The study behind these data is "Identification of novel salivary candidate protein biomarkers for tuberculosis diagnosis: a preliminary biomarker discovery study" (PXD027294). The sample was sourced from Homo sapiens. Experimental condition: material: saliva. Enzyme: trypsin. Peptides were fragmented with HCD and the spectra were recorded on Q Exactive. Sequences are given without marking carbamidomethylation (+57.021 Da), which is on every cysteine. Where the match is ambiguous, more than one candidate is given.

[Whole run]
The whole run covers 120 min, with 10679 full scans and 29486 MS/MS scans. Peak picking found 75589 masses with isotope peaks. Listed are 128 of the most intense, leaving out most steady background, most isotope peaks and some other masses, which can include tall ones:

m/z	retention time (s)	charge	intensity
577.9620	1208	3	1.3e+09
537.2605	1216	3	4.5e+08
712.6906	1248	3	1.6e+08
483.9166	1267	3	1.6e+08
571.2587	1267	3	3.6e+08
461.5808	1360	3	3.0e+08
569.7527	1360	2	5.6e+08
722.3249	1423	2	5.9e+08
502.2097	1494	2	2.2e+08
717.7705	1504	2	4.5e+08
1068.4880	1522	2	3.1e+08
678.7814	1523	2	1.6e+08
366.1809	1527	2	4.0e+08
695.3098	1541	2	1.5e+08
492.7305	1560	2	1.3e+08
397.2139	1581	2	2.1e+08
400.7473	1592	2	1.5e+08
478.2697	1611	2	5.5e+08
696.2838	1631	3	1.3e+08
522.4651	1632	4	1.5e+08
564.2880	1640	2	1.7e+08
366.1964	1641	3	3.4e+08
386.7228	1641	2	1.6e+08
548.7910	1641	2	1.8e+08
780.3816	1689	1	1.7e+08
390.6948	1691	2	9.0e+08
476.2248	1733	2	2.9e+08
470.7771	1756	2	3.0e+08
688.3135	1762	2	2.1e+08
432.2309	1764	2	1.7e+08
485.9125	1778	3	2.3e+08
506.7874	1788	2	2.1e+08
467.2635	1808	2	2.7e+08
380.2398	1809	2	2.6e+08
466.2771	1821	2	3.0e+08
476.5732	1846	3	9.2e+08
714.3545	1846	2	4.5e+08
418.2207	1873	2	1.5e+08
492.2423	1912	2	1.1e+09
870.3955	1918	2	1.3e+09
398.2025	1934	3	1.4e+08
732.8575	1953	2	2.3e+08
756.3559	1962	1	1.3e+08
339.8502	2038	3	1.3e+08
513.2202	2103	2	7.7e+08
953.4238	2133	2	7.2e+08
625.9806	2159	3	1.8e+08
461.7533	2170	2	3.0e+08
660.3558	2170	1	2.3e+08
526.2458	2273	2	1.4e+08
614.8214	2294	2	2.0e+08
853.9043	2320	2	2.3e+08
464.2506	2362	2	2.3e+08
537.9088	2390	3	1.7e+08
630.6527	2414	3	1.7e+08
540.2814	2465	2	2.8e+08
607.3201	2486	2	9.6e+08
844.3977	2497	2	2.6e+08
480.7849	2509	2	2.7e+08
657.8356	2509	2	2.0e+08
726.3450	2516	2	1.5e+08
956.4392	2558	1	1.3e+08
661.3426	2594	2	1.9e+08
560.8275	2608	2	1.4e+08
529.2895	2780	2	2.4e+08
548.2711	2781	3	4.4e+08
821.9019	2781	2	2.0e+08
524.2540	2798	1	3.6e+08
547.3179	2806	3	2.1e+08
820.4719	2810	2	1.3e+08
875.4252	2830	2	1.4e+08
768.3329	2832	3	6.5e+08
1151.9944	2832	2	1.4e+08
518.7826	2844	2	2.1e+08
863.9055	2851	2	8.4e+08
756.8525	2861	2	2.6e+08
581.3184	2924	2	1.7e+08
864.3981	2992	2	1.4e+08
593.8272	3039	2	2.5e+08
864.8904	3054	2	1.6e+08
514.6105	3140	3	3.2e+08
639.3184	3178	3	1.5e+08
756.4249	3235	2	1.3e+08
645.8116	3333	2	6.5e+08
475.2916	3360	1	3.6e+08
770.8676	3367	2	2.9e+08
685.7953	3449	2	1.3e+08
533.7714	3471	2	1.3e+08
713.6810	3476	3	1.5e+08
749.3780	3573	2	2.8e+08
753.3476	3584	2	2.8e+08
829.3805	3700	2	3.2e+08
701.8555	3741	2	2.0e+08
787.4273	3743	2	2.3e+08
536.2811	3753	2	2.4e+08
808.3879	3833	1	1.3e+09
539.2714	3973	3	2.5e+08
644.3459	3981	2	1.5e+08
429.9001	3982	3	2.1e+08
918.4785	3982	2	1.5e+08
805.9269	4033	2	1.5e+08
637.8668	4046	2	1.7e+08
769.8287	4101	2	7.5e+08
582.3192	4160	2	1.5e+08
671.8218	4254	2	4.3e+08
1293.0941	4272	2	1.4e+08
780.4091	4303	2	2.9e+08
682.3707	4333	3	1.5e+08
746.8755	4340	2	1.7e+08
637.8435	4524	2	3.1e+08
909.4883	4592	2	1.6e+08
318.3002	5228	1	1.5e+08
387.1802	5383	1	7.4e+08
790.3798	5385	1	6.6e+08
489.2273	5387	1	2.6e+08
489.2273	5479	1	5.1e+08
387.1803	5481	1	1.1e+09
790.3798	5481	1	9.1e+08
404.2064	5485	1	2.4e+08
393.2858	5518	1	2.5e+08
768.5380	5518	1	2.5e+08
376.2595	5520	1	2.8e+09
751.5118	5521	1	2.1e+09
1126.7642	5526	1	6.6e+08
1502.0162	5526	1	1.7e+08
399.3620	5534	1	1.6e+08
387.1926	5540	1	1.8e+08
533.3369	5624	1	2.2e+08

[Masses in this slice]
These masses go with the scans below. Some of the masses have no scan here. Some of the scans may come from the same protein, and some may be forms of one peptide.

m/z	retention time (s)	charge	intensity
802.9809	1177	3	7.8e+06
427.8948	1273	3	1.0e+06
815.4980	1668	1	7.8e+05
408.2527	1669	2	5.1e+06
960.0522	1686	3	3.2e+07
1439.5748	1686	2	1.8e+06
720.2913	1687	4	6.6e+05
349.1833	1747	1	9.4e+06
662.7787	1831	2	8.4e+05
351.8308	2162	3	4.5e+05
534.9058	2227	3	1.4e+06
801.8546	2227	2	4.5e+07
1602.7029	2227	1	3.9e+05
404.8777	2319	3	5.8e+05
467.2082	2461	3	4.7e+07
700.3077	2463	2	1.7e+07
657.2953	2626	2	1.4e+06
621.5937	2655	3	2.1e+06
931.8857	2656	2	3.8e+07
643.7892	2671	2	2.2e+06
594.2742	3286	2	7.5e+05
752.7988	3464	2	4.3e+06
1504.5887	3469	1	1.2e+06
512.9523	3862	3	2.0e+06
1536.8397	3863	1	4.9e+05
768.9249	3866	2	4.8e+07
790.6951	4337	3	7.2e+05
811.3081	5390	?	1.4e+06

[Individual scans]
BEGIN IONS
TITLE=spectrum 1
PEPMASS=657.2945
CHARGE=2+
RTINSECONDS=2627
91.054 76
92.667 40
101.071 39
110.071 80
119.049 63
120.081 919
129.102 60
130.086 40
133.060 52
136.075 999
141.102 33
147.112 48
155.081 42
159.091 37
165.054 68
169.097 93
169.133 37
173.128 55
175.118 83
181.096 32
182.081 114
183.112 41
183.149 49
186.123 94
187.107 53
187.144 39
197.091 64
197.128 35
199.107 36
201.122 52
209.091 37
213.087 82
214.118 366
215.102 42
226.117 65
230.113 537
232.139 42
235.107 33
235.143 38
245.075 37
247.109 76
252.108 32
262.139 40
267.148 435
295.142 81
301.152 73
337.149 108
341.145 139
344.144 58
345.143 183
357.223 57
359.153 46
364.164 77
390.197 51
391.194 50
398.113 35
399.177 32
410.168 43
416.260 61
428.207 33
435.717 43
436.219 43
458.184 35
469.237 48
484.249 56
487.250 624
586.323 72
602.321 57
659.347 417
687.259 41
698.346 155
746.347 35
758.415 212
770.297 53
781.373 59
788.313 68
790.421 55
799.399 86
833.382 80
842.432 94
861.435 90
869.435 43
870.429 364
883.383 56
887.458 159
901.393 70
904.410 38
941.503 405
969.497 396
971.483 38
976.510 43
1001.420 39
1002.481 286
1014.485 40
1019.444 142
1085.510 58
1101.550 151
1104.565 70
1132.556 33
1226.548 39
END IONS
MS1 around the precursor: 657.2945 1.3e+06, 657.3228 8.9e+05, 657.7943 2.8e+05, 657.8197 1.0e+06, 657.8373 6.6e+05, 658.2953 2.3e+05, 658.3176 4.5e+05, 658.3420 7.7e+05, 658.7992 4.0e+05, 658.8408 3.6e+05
Peak assignments:
120.081 imm(F)
129.102 y1-H2O
130.086 y1-NH3
147.112 y1
226.117 internal PGA
262.139 y2
267.148 a2
295.142 b2
341.145 internal PGAD
390.197 y4
410.168 b3
469.237 y5-H2O
487.250 y5
586.323 y6
746.347 y7
833.382 y8
904.410 y9
1001.420 y10-H2O
1019.444 y10
Ranking: {"FFS(fo)ASCVPGADK": 0.90}

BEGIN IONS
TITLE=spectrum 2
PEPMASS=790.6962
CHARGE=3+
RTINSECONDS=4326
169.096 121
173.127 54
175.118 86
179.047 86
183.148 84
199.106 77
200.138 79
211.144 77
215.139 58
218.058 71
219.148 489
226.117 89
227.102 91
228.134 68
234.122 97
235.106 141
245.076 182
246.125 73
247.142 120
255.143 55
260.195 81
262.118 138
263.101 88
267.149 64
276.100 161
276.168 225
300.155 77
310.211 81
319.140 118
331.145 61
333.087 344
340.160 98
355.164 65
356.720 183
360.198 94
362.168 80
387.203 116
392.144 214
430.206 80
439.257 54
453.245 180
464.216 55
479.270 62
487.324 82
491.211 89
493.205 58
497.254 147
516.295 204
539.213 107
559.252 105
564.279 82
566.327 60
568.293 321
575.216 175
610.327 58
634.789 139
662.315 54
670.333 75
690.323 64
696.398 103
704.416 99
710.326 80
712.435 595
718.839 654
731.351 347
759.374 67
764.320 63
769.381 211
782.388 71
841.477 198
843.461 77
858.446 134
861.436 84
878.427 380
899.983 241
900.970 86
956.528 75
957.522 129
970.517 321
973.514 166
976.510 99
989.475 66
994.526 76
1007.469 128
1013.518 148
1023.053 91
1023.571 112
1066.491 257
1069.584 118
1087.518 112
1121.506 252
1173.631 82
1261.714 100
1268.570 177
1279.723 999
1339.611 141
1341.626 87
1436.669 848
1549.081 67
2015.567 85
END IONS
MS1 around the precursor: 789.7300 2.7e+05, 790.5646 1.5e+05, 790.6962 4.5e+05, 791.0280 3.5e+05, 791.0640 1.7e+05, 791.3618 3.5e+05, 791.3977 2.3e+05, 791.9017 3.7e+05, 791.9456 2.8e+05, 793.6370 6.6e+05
Peak assignments:
175.118 y1
319.140 internal FNG
331.145 b3
333.087 internal CGD
360.198 y3
430.206 internal PAFN
497.254 y4
559.252 internal PAFNE
568.293 y5
634.789 y10++
710.326 y12-NH3++
718.839 y12++
731.351 y6
878.427 y7
989.475 y8-H2O
1007.469 y8
1121.506 y9
1268.570 y10
1339.611 y11
1436.669 y12
Ranking: {"GLCGDFNGLPAFNEFYAHNAR": 0.99}

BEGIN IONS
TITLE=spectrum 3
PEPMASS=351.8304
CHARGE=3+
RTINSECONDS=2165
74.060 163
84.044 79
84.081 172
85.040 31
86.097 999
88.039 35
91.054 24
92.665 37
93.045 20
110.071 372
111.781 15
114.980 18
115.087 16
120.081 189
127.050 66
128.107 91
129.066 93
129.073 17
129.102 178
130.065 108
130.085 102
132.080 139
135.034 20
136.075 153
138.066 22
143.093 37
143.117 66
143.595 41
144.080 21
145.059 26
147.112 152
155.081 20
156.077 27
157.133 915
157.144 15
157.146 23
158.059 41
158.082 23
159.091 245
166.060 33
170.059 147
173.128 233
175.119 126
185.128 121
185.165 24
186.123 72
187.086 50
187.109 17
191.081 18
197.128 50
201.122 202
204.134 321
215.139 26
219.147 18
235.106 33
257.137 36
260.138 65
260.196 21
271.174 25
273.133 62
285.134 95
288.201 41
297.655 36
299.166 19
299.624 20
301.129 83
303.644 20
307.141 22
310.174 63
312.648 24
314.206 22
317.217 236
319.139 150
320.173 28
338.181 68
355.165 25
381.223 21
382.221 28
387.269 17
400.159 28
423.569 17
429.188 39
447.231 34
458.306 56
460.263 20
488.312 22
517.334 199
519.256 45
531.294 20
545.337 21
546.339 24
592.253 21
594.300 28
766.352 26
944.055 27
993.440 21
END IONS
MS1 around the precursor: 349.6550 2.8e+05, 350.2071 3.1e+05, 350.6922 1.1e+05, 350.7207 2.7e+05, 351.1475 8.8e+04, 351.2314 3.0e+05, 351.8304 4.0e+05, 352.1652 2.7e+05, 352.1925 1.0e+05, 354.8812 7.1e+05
Peak assignments:
74.060 y1++
84.081 imm(K-NH3)
88.039 imm(D)
110.071 imm(H)
120.081 imm(F)
129.102 y1-H2O
130.085 y1-NH3
136.075 imm(Y)
147.112 y1
159.091 imm(W)
260.138 a2
297.655 y4++
310.174 y2
355.165 y5++
400.159 internal DFH
447.231 y3
594.300 y4
766.352 y6
Ranking: {"TWGDFHYK": 0.85}

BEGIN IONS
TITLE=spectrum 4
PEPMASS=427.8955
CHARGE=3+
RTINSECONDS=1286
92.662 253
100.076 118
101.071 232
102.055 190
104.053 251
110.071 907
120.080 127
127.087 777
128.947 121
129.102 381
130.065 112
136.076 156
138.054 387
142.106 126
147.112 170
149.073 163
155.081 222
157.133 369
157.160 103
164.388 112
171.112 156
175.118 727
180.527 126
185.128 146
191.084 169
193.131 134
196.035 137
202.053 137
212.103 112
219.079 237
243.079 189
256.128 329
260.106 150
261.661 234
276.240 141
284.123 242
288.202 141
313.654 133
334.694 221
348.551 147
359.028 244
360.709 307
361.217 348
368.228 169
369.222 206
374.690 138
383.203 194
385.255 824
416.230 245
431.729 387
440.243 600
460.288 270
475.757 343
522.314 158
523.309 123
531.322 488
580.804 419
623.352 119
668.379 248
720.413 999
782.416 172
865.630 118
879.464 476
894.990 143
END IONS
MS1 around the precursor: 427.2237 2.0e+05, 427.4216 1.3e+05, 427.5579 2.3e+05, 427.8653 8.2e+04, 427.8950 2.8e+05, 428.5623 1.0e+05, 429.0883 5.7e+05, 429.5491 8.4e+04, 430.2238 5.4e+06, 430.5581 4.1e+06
Peak assignments:
104.053 imm(M)
110.071 imm(H)
157.133 a2
175.118 y1
185.128 b2
334.694 y6++
361.217 y3
383.203 y7-NH3++
431.729 y8-NH3++
440.243 y8++
460.288 y4
475.757 y9++
531.322 y5
668.379 y6
782.416 y7
879.464 y8
Ranking: {"LAM(ox)APNHAVVSR": 0.99}

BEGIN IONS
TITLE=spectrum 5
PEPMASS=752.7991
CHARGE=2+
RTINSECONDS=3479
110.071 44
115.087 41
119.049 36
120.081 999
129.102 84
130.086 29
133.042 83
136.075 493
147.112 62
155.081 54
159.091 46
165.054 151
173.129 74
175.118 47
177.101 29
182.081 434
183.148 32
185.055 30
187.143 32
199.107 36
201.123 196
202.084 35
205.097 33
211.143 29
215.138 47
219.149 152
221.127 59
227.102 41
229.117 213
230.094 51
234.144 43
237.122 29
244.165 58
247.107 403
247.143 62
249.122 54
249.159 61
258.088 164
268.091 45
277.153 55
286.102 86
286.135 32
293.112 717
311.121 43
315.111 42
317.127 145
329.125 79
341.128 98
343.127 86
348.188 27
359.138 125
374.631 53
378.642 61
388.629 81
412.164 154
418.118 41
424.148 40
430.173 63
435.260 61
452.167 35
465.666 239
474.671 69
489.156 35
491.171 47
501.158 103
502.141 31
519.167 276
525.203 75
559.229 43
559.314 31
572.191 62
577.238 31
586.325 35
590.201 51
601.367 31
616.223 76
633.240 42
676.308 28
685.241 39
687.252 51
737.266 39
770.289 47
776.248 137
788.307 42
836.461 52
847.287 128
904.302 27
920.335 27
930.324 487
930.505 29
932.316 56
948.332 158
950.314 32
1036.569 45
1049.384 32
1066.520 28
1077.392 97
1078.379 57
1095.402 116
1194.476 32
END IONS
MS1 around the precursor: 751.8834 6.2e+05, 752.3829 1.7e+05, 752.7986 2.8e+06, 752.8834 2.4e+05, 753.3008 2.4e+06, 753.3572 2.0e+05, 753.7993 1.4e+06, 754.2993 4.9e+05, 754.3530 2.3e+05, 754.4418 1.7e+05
Peak assignments:
120.081 imm(F)
133.042 a1
136.075 imm(Y)
182.081 y1
199.107 internal PT
201.123 internal VE-CO
219.149 internal FV-CO
221.127 internal TF-CO
229.117 internal VE
230.094 a2
247.143 internal FV
249.122 internal TF
258.088 b2
293.112 y2-H2O
311.121 y2
329.125 internal PCA
341.128 b3-H2O
348.188 internal TFV
359.138 b3
418.118 internal CPC
430.173 internal PCAT
489.156 internal CPCA
491.171 a4
501.158 b4-H2O
519.167 b4
577.238 internal PCATF
616.223 b5
676.308 internal PCATFV
687.252 internal PTCPCA
776.248 b6
847.287 b7
920.335 a8
930.324 b8-H2O
948.332 b8
1077.392 b9-H2O
1095.402 b9
1194.476 b10
Ranking: {"CPTCPCATFVEY": 0.99}

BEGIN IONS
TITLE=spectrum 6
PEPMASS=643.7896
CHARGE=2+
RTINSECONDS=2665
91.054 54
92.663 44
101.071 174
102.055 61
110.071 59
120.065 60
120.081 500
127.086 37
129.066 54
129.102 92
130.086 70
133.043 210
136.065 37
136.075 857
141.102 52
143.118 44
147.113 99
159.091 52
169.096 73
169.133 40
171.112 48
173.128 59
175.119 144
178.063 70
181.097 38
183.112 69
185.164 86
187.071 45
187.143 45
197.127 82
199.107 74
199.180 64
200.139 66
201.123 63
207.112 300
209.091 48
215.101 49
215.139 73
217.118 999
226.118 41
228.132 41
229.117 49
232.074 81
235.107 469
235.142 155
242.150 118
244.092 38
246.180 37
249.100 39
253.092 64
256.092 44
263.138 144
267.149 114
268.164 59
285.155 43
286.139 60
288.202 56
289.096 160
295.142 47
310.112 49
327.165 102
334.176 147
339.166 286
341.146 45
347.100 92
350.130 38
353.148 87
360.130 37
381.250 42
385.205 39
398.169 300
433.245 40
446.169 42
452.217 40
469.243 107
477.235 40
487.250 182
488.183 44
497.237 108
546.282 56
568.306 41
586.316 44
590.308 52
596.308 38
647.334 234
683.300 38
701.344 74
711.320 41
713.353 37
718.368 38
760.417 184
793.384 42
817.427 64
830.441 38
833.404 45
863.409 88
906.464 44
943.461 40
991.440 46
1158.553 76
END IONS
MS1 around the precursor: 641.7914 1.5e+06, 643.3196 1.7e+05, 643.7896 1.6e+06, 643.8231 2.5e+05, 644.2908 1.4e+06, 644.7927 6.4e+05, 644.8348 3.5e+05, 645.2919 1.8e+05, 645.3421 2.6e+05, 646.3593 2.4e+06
Peak assignments:
101.071 imm(Q)
102.055 y1-H2O
120.065 y1
133.043 imm(C(cam))
136.075 imm(Y)
199.107 y2-H2O
207.112 a2
217.118 y2
235.107 b2
286.139 internal VDA
327.165 y3-H2O
334.176 internal AYV
347.100 internal DAC
360.130 internal ACQ
385.205 internal VVDA
398.169 b3
433.245 internal AYVV
446.169 internal VDAC
469.243 a4
477.235 internal YVVD
488.183 y4-NH3
497.237 b4
596.308 b5
Ranking: {"YAYVVDACQPT": 0.99}

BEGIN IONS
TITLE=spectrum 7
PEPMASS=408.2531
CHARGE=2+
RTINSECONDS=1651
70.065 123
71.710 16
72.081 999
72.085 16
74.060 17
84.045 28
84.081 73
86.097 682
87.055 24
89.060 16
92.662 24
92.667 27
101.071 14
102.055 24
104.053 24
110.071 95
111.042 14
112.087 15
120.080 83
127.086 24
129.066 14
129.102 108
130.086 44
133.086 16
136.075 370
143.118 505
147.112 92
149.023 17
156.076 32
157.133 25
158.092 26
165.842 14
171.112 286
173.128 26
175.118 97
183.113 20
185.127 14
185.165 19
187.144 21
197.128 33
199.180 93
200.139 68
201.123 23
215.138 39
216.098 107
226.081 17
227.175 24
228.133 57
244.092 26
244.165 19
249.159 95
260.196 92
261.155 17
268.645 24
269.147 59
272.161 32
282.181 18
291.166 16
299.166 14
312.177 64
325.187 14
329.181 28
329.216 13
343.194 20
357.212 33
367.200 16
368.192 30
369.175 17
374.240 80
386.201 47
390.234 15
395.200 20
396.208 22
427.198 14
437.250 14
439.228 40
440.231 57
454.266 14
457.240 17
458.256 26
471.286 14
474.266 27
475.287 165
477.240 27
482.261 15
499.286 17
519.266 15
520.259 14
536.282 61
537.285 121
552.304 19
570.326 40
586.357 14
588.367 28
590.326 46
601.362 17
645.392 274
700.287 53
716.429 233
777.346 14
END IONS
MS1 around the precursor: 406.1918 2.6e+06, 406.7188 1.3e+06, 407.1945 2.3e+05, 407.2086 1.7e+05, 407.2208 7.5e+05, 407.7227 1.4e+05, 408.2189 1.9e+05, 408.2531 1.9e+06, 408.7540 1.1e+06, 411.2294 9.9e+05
Peak assignments:
72.081 imm(V)
74.060 imm(T)
84.081 imm(K-NH3)
86.097 imm(L/I)
87.055 imm(N)
101.071 internal AG-CO
129.066 internal AG
129.102 y1-H2O
130.086 y1-NH3
143.118 a2
147.112 y1
171.112 b2
187.144 internal IT-CO
197.128 internal IT-H2O
200.139 a3
215.138 internal IT
216.098 internal TN
228.133 b3
260.196 y2
272.161 internal GIT
329.181 internal ITN
343.194 internal AGIT
357.212 y3-NH3
374.240 y3
386.201 internal GITN
458.256 y4-NH3
475.287 y4
588.367 y5
645.392 y6
716.429 y7
Ranking: {"VAGITNLK": 0.99}

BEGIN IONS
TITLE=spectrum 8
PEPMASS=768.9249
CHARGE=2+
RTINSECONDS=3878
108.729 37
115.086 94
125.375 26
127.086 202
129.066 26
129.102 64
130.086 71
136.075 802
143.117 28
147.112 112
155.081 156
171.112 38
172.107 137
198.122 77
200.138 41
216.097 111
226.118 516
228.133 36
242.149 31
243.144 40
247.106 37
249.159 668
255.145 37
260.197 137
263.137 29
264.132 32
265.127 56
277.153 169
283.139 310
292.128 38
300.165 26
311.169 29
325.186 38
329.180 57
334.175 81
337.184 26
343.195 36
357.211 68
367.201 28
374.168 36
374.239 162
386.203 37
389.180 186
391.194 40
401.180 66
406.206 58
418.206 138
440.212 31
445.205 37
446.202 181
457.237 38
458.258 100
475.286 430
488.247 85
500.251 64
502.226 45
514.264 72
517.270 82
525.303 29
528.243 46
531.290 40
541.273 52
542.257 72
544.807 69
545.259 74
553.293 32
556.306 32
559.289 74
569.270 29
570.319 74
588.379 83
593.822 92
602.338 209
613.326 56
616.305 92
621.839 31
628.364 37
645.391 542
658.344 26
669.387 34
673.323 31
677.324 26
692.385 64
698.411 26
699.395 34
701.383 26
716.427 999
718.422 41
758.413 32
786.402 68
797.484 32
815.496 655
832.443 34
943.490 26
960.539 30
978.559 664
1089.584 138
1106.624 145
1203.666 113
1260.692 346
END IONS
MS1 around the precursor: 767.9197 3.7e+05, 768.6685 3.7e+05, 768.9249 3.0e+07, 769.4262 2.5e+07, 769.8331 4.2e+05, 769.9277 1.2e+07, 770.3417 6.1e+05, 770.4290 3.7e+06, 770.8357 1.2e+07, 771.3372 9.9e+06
Relative to scan 7, this peptide measures about 721.34 Da heavier. The peaks in common include that scan's y1, y2, y3, y4, y6 and y7.
Peak assignments:
127.086 internal GP-CO
129.066 internal AG
129.102 y1-H2O
130.086 y1-NH3
136.075 imm(Y)
143.117 internal LG-CO
147.112 y1
155.081 internal GP
171.112 internal LG
198.122 internal PQ-CO
200.138 internal NL-CO
216.097 internal TN
226.118 internal PQ
228.133 internal NL
242.149 internal AGI
249.159 a2
260.197 y2
263.137 internal YV
264.132 internal QY-CO
277.153 b2
283.139 internal GPQ
292.128 internal QY
311.169 internal ITN-H2O
329.180 internal ITN
334.175 b3
343.195 internal AGIT
357.211 y3-NH3
374.239 y3
386.203 internal GITN
389.180 internal PQY
391.194 internal QYV
446.202 internal GPQY
458.258 y4-NH3
475.286 y4
488.247 internal PQYV
531.290 a5
541.273 b5-H2O
542.257 b5-NH3
544.807 y10-H2O++
559.289 b5
593.822 y11-NH3++
602.338 y11++
616.305 internal PQYVAG
621.839 y12-H2O++
628.364 y6-NH3
645.391 y6
698.411 y7-H2O
699.395 y7-NH3
716.427 y7
797.484 y8-H2O
815.496 y8
978.559 y9
1089.584 y10-NH3
1106.624 y10
1203.666 y11
1260.692 y12
Ranking: {"YLGPQYVAGITNLK": 0.99}

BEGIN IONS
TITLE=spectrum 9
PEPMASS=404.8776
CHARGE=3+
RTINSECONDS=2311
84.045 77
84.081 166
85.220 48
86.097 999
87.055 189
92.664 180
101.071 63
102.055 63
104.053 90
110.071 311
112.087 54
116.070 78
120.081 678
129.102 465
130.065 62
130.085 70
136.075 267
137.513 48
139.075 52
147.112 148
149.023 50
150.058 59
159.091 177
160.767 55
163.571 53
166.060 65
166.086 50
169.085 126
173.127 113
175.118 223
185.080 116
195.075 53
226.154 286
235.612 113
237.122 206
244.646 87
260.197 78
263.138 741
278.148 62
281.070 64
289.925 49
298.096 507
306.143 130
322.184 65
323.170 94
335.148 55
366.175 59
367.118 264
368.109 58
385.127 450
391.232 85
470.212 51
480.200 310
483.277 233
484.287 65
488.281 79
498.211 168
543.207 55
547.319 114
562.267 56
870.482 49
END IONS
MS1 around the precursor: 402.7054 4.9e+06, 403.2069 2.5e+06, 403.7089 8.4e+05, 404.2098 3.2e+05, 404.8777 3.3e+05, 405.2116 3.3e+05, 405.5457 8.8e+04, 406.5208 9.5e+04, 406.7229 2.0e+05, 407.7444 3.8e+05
Peak assignments:
84.081 imm(K-NH3)
86.097 imm(L/I)
87.055 imm(N)
110.071 imm(H)
120.081 imm(F)
166.086 y1
226.154 internal PK
244.646 y4++
263.138 y2
298.096 b2
367.118 b3-H2O
385.127 b3
391.232 y3
470.212 a4
480.200 b4-H2O
488.281 y4
498.211 b4
Ranking: {"CHSIINPKPF": 0.99}

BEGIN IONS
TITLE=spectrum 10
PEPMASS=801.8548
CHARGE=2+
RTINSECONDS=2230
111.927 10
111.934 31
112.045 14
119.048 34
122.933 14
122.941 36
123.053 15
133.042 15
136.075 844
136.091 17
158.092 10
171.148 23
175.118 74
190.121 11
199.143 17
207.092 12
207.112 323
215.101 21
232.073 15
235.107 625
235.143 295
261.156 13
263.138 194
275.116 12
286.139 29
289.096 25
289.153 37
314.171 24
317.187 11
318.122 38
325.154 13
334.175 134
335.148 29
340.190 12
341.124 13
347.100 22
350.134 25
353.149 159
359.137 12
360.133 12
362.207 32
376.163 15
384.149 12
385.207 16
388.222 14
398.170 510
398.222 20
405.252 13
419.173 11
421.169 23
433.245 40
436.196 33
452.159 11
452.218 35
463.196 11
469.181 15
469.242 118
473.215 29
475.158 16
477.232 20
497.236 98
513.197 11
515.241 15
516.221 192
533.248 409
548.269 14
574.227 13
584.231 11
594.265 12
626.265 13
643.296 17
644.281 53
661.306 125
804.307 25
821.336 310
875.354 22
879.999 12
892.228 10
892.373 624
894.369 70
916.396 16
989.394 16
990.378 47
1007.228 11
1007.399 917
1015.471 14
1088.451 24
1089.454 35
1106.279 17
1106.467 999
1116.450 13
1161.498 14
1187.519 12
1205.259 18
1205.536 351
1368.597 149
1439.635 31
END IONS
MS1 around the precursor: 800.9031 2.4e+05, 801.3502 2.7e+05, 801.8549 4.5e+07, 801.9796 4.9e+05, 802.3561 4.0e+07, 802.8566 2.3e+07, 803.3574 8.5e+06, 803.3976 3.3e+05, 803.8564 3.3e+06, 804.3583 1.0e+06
Compared with scan 6, the neutral mass is about 316.13 Da heavier. Shared peaks include that scan's b2, b3 and b4. Moved by the same mass: scan 6's y1 to 436.196 (y3 here), y2 to 533.248 (y4 here).
Peak assignments:
133.042 imm(C(cam))
136.075 imm(Y)
158.092 y1-NH3
171.148 internal VV-CO
175.118 y1
199.143 internal VV
207.112 a2
215.101 internal VD
232.073 internal AC
235.107 b2
235.143 internal YV-CO
263.138 internal YV
286.139 internal VDA
289.096 internal CQ
314.171 internal VVD
318.122 y2-NH3
334.175 internal AYV
335.148 y2
341.124 internal PTC-H2O
347.100 internal DAC
359.137 internal PTC
360.133 internal ACQ
362.207 internal YVV
385.207 internal VVDA
398.170 b3
419.173 y3-NH3
433.245 internal AYVV
436.196 y3
469.242 a4
475.158 internal DACQ
477.232 internal YVVD
497.236 b4
515.241 y4-H2O
516.221 y4-NH3
533.248 y4
594.265 y10-H2O++
643.296 y5-H2O
644.281 y5-NH3
661.306 y5
804.307 y6-NH3
821.336 y6
875.354 y7-NH3
892.373 y7
989.394 y8-H2O
990.378 y8-NH3
1007.399 y8
1088.451 y9-H2O
1106.467 y9
1187.519 y10-H2O
1205.536 y10
1368.597 y11
1439.635 y12
Ranking: {"YAYVVDACQPTCR": 0.99}

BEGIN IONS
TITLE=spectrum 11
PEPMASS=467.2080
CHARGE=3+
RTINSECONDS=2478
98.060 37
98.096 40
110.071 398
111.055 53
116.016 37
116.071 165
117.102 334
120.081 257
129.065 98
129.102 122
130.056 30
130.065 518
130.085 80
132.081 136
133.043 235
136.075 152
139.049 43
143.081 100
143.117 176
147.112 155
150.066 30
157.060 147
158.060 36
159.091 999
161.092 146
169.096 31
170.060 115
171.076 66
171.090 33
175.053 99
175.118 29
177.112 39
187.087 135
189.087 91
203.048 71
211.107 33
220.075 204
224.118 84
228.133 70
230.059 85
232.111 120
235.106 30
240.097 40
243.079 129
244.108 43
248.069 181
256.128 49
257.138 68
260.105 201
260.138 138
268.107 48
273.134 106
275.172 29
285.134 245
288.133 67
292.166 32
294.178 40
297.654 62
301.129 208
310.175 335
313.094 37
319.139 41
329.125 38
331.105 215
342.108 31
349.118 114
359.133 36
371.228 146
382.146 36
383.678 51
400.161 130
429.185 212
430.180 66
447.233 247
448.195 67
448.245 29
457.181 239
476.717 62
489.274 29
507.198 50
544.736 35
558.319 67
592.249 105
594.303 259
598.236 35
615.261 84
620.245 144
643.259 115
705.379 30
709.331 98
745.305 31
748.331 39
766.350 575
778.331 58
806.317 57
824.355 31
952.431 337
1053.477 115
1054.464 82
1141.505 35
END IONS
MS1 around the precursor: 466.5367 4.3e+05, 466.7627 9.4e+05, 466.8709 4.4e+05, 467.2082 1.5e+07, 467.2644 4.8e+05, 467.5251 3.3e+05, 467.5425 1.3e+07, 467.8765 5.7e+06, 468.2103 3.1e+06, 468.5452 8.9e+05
Against scan 3, this peptide measures about 346.13 Da heavier. Shared peaks include that scan's y1, y2, y3, y4, y4++ and y6.
Peak assignments:
110.071 imm(H)
120.081 imm(F)
129.102 y1-H2O
130.085 y1-NH3
133.043 imm(C(cam))
136.075 imm(Y)
147.112 y1
159.091 imm(W)
161.092 internal ST-CO
171.076 internal ST-H2O
189.087 internal ST
220.075 internal CS-CO
224.118 y3++
230.059 internal CS-H2O
232.111 a2
244.108 internal WG
248.069 internal CS
257.138 internal FH-CO
260.105 b2
260.138 internal TW-CO
273.134 internal HY-CO
285.134 internal FH
288.133 internal TW
292.166 y2-H2O
297.654 y4++
301.129 internal HY
310.175 y2
319.139 a3
329.125 b3-H2O
331.105 internal CST-H2O
349.118 internal CST
359.133 internal WGD
383.678 y6++
400.161 internal DFH
447.233 y3
448.195 internal FHY
457.181 internal GDFH
476.717 y7++
594.303 y4
709.331 y5
748.331 y6-H2O
766.350 y6
806.317 b7
952.431 y7
1053.477 y8
Ranking: {"VCSTWGDFHYK": 0.99}

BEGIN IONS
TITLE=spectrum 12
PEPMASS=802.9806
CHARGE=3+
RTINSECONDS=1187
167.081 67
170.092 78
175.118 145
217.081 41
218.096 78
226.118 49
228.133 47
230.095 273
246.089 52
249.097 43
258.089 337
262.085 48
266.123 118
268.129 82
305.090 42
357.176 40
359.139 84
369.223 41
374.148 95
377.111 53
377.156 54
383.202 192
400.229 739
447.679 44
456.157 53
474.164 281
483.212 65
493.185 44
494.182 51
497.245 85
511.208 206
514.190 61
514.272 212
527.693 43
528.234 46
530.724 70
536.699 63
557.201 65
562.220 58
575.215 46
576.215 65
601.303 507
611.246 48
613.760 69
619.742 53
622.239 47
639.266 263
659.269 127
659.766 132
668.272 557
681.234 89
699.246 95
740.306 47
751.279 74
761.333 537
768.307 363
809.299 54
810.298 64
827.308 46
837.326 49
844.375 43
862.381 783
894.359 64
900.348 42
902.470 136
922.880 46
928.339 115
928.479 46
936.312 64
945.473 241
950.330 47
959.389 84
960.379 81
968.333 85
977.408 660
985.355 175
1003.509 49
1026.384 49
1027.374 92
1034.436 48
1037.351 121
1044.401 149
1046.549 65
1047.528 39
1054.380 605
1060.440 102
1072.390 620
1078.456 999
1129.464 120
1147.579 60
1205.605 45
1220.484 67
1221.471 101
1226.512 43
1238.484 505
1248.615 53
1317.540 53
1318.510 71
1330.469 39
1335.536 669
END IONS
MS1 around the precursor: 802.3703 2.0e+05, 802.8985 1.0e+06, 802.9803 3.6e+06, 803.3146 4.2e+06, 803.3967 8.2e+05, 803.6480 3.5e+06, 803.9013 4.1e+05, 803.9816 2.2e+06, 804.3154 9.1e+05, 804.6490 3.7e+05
Peak assignments:
175.118 y1
217.081 internal TD
218.096 a2
226.118 internal PQ
230.095 internal PC-CO
246.089 b2
258.089 internal PC
262.085 internal CT
266.123 internal QH
305.090 internal CGS
359.139 internal PCT
374.148 b3
377.111 internal CTD
383.202 y3-NH3
400.229 y3
456.157 b7-NH3++
474.164 internal PCTD
483.212 a4
493.185 b8++
494.182 b4-NH3
497.245 y4-NH3
511.208 b4
514.272 y4
527.693 b9-H2O++
530.724 y9-H2O++
536.699 b9++
575.215 internal PCTDT
576.215 b10-H2O++
601.303 y5
619.742 y10++
622.239 b5-NH3
639.266 b5
659.269 y11-H2O++
659.766 y11-H2O++ M+1
668.272 y11++
751.279 b6-NH3
761.333 y6
768.307 b6
844.375 y7-H2O
862.381 y7
900.348 a7
928.339 b7
959.389 y8-H2O
960.379 y8-NH3
968.333 b8-NH3
977.408 y8
985.355 b8
1044.401 a9
1054.380 b9-H2O
1060.440 y9-H2O
1072.390 b9
1078.456 y9
1220.484 y10-H2O
1238.484 y10
1318.510 y11-NH3
1335.536 y11
Ranking: {"NMQHQECGSPCTDTCSNPQR": 0.99}

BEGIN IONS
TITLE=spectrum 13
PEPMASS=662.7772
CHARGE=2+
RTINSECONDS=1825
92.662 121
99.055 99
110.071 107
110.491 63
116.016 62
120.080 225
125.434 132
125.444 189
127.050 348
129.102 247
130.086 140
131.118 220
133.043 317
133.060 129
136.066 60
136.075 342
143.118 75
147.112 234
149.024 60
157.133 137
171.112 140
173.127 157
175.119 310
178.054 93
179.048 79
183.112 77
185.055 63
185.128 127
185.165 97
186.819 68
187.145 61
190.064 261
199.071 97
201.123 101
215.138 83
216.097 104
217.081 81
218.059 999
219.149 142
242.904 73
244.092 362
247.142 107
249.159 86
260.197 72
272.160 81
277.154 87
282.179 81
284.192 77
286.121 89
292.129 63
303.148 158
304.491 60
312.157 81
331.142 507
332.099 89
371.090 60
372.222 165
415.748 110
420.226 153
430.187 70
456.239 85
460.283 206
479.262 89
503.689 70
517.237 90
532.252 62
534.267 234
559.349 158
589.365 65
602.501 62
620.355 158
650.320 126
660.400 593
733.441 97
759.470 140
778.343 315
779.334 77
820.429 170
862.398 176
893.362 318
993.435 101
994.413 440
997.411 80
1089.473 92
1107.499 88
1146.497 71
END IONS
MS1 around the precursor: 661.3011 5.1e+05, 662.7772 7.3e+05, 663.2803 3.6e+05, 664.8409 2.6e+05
Peak assignments:
129.102 y1-H2O
130.086 y1-NH3
133.043 a1
147.112 y1
190.064 a2
218.059 b2
260.197 y2
272.160 internal GLT
303.148 a3
331.142 b3
420.226 y3
517.237 y4-NH3
534.267 y4
778.343 y6
893.362 y7
994.413 y8
1089.473 y9-H2O
1107.499 y9
1146.497 y10-H2O
Ranking: {"CGLTDN(deam)ENCLK": 0.95}

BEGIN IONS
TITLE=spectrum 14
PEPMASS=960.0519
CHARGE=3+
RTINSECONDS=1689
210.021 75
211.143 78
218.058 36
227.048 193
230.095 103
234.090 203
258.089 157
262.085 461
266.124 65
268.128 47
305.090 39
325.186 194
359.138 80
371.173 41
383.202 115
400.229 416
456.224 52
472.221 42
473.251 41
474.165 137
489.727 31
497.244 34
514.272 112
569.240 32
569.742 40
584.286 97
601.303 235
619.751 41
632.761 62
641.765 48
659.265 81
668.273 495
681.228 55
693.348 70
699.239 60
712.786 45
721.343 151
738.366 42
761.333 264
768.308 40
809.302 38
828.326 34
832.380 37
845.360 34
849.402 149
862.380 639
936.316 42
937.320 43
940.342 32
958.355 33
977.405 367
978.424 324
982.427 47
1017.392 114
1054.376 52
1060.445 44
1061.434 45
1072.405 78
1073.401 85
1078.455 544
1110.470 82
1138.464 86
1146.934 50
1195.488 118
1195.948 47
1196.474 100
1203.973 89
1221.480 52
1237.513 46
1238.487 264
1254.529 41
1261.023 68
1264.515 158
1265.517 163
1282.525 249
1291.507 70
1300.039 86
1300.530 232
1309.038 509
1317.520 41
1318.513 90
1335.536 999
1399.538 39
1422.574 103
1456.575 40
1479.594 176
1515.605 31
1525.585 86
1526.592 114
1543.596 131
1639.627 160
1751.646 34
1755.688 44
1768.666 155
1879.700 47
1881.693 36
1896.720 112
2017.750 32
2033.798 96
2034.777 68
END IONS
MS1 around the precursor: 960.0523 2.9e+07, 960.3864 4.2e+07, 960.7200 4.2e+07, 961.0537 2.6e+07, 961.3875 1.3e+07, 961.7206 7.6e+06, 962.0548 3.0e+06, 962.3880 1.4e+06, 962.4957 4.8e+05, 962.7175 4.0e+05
Compared with scan 12, the neutral mass is about 471.21 Da heavier. The peaks in common include that scan's y6, y7, y8, y9, y10, y10++, y11 and y11++. Moved by the same mass: scan 12's b3 to 845.360 (b7 here), b4 to 982.427 (b8 here), b5 to 1110.470 (b9 here), b7 to 1399.538 (b11 here), b8 to 1456.575 (b12 here).
Peak assignments:
211.143 internal PL
218.058 internal CG
230.095 internal CP-CO
234.090 a2
258.089 internal CP
262.085 b2
266.124 internal QH
305.090 internal CGS
325.186 internal PLN
359.138 b3
371.173 internal CPL
383.202 y3-NH3
400.229 y3
456.224 internal PLNM
472.221 b4
474.165 internal PCTD
497.244 y4-NH3
514.272 y4
569.240 b5-NH3
584.286 y5-NH3
601.303 y5
619.751 y10++
659.265 y11-H2O++
668.273 y11++
721.343 internal PLNMQH
761.333 y6
828.326 b7-NH3
845.360 b7
862.380 y7
940.342 y16-NH3++
977.405 y8
982.427 b8
1017.392 y17++
1060.445 y9-H2O
1061.434 y9-NH3
1072.405 y18-H2O++
1078.455 y9
1110.470 b9
1146.934 y19++
1203.973 y20++
1238.487 y10
1300.039 y22-H2O++
1300.530 y22-NH3++
1309.038 y22++
1317.520 y11-H2O
1318.513 y11-NH3
1335.536 y11
1399.538 b11
1422.574 y12
1456.575 b12
1479.594 y13
1515.605 a13
1525.585 b13-H2O
1526.592 b13-NH3
1543.596 b13
1639.627 y14
1751.646 y15-NH3
1768.666 y15
1879.700 y16-NH3
1896.720 y16
2033.798 y17
Ranking: {"TCPLNMQHQECGSPCTDTCSNPQR": 0.99}

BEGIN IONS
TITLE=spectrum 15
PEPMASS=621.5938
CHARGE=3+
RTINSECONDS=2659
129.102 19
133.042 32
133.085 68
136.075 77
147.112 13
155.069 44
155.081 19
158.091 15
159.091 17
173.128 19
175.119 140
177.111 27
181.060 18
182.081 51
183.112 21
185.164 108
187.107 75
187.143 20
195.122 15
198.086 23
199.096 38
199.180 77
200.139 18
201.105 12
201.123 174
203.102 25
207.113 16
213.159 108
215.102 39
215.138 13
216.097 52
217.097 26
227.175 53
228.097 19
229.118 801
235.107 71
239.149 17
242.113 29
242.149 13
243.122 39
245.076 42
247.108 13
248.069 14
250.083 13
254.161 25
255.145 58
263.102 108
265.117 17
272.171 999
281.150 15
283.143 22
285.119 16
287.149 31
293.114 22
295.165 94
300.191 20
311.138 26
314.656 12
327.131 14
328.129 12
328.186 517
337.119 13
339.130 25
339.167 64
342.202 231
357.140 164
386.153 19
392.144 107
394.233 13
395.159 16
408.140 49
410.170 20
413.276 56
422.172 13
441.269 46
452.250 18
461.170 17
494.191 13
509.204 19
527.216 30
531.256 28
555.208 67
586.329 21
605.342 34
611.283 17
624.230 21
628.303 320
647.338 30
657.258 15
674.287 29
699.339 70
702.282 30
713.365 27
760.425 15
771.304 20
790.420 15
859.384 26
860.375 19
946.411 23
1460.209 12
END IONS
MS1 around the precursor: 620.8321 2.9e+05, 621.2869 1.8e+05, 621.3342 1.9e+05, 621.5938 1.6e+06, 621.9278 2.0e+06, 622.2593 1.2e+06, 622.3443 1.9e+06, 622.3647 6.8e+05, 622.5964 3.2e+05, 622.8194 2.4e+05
Peak assignments:
133.042 imm(C(cam))
136.075 imm(Y)
158.091 y1-NH3
175.119 y1
235.107 a2
242.113 internal PGS
254.161 y2-H2O
255.145 y2-NH3
263.102 b2
272.171 y2
314.656 y6++
357.140 internal PGSD
392.144 b3
408.140 internal DEY
527.216 a4
531.256 y5
555.208 b4
611.283 y6-NH3
628.303 y6
699.339 y7
702.282 b5
771.304 b6-H2O
946.411 y9
Ranking: {"FDEYFSQSCAPGSDPR": 0.99}

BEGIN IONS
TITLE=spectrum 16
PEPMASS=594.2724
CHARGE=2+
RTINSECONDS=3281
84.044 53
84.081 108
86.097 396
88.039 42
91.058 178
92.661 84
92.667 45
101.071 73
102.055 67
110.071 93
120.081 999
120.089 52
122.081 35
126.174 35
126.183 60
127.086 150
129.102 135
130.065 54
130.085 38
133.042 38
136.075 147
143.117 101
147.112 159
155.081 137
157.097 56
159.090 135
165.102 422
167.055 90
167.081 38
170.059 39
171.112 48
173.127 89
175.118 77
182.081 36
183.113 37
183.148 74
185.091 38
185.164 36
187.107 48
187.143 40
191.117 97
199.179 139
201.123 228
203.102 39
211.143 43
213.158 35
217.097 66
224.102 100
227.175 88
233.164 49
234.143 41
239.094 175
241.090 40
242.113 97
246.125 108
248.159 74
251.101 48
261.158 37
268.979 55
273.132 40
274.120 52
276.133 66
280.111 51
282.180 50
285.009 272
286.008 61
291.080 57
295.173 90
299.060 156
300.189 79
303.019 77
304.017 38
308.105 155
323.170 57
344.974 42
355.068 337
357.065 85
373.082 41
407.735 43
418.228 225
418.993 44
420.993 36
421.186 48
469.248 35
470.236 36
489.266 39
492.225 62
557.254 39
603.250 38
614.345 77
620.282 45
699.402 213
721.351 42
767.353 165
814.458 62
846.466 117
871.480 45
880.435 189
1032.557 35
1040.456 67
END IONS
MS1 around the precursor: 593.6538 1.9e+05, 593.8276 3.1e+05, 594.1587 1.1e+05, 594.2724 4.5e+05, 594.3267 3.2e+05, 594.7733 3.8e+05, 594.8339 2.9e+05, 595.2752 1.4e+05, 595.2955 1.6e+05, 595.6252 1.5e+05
Peak assignments:
84.044 imm(E-H2O)
84.081 imm(K-NH3)
86.097 imm(L/I)
101.071 imm(Q)
102.055 imm(E)
120.081 imm(F)
129.102 y1-H2O
130.085 y1-NH3
133.042 imm(C(cam))
147.112 y1
248.159 y2
280.111 a2
308.105 b2
421.186 b3
492.225 y4
603.250 y5-NH3
620.282 y5
767.353 y6
880.435 y7
1040.456 y8
Ranking: {"FCLFQS(fo)ETK": 0.70}

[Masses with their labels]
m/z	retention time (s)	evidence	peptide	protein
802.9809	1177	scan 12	NMQHQECGSPCTDTCSNPQR	MUC5B
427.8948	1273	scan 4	LAM(ox)APNHAVVSR	LTF
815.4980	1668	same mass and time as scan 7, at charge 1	VAGITNLK	LTF
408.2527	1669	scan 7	VAGITNLK	LTF
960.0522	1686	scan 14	TCPLNMQHQECGSPCTDTCSNPQR	MUC5B
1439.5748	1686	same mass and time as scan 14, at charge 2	TCPLNMQHQECGSPCTDTCSNPQR	MUC5B
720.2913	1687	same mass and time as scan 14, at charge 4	TCPLNMQHQECGSPCTDTCSNPQR	MUC5B
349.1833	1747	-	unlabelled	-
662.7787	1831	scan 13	CGLTDN(deam)ENCLK	MUC5B
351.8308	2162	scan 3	TWGDFHYK	MUC5B
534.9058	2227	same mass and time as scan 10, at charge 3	YAYVVDACQPTCR	MUC5B
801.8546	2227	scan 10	YAYVVDACQPTCR	MUC5B
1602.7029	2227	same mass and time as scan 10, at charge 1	YAYVVDACQPTCR	MUC5B
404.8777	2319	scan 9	CHSIINPKPF	MUC5B
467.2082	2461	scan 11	VCSTWGDFHYK	MUC5B
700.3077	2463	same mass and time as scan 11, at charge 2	VCSTWGDFHYK	MUC5B
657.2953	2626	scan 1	FFS(fo)ASCVPGADK	LTF
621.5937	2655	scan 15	FDEYFSQSCAPGSDPR	LTF
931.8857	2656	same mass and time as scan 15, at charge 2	FDEYFSQSCAPGSDPR	LTF
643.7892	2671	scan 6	YAYVVDACQPT	MUC5B
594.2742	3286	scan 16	FCLFQS(fo)ETK (uncertain)	LTF, if the peptide is right
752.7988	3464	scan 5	CPTCPCATFVEY	MUC5B
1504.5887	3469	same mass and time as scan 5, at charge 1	CPTCPCATFVEY	MUC5B
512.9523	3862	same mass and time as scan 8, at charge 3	YLGPQYVAGITNLK	LTF
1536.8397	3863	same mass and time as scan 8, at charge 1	YLGPQYVAGITNLK	LTF
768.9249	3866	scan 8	YLGPQYVAGITNLK	LTF
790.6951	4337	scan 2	GLCGDFNGLPAFNEFYAHNAR	MUC5B
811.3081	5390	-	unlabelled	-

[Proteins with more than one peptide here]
- Scans 1, 4, 7, 8 and 15: 5 peptides of Lactotransferrin (LTF, P02788). These scans cover residues 171-182, 504-519, 610-621 and 681-694 of its 710 residues. Scan 16 may belong here too.
- Scans 2, 3, 5, 6, 9, 10, 11, 12, 13 and 14: 10 peptides of Mucin-5B (MUC5B, Q9HC84). These scans cover residues 76-86, 205-225, 294-305, 328-351, 469-479, 635-644 and 701-713 of its 5762 residues.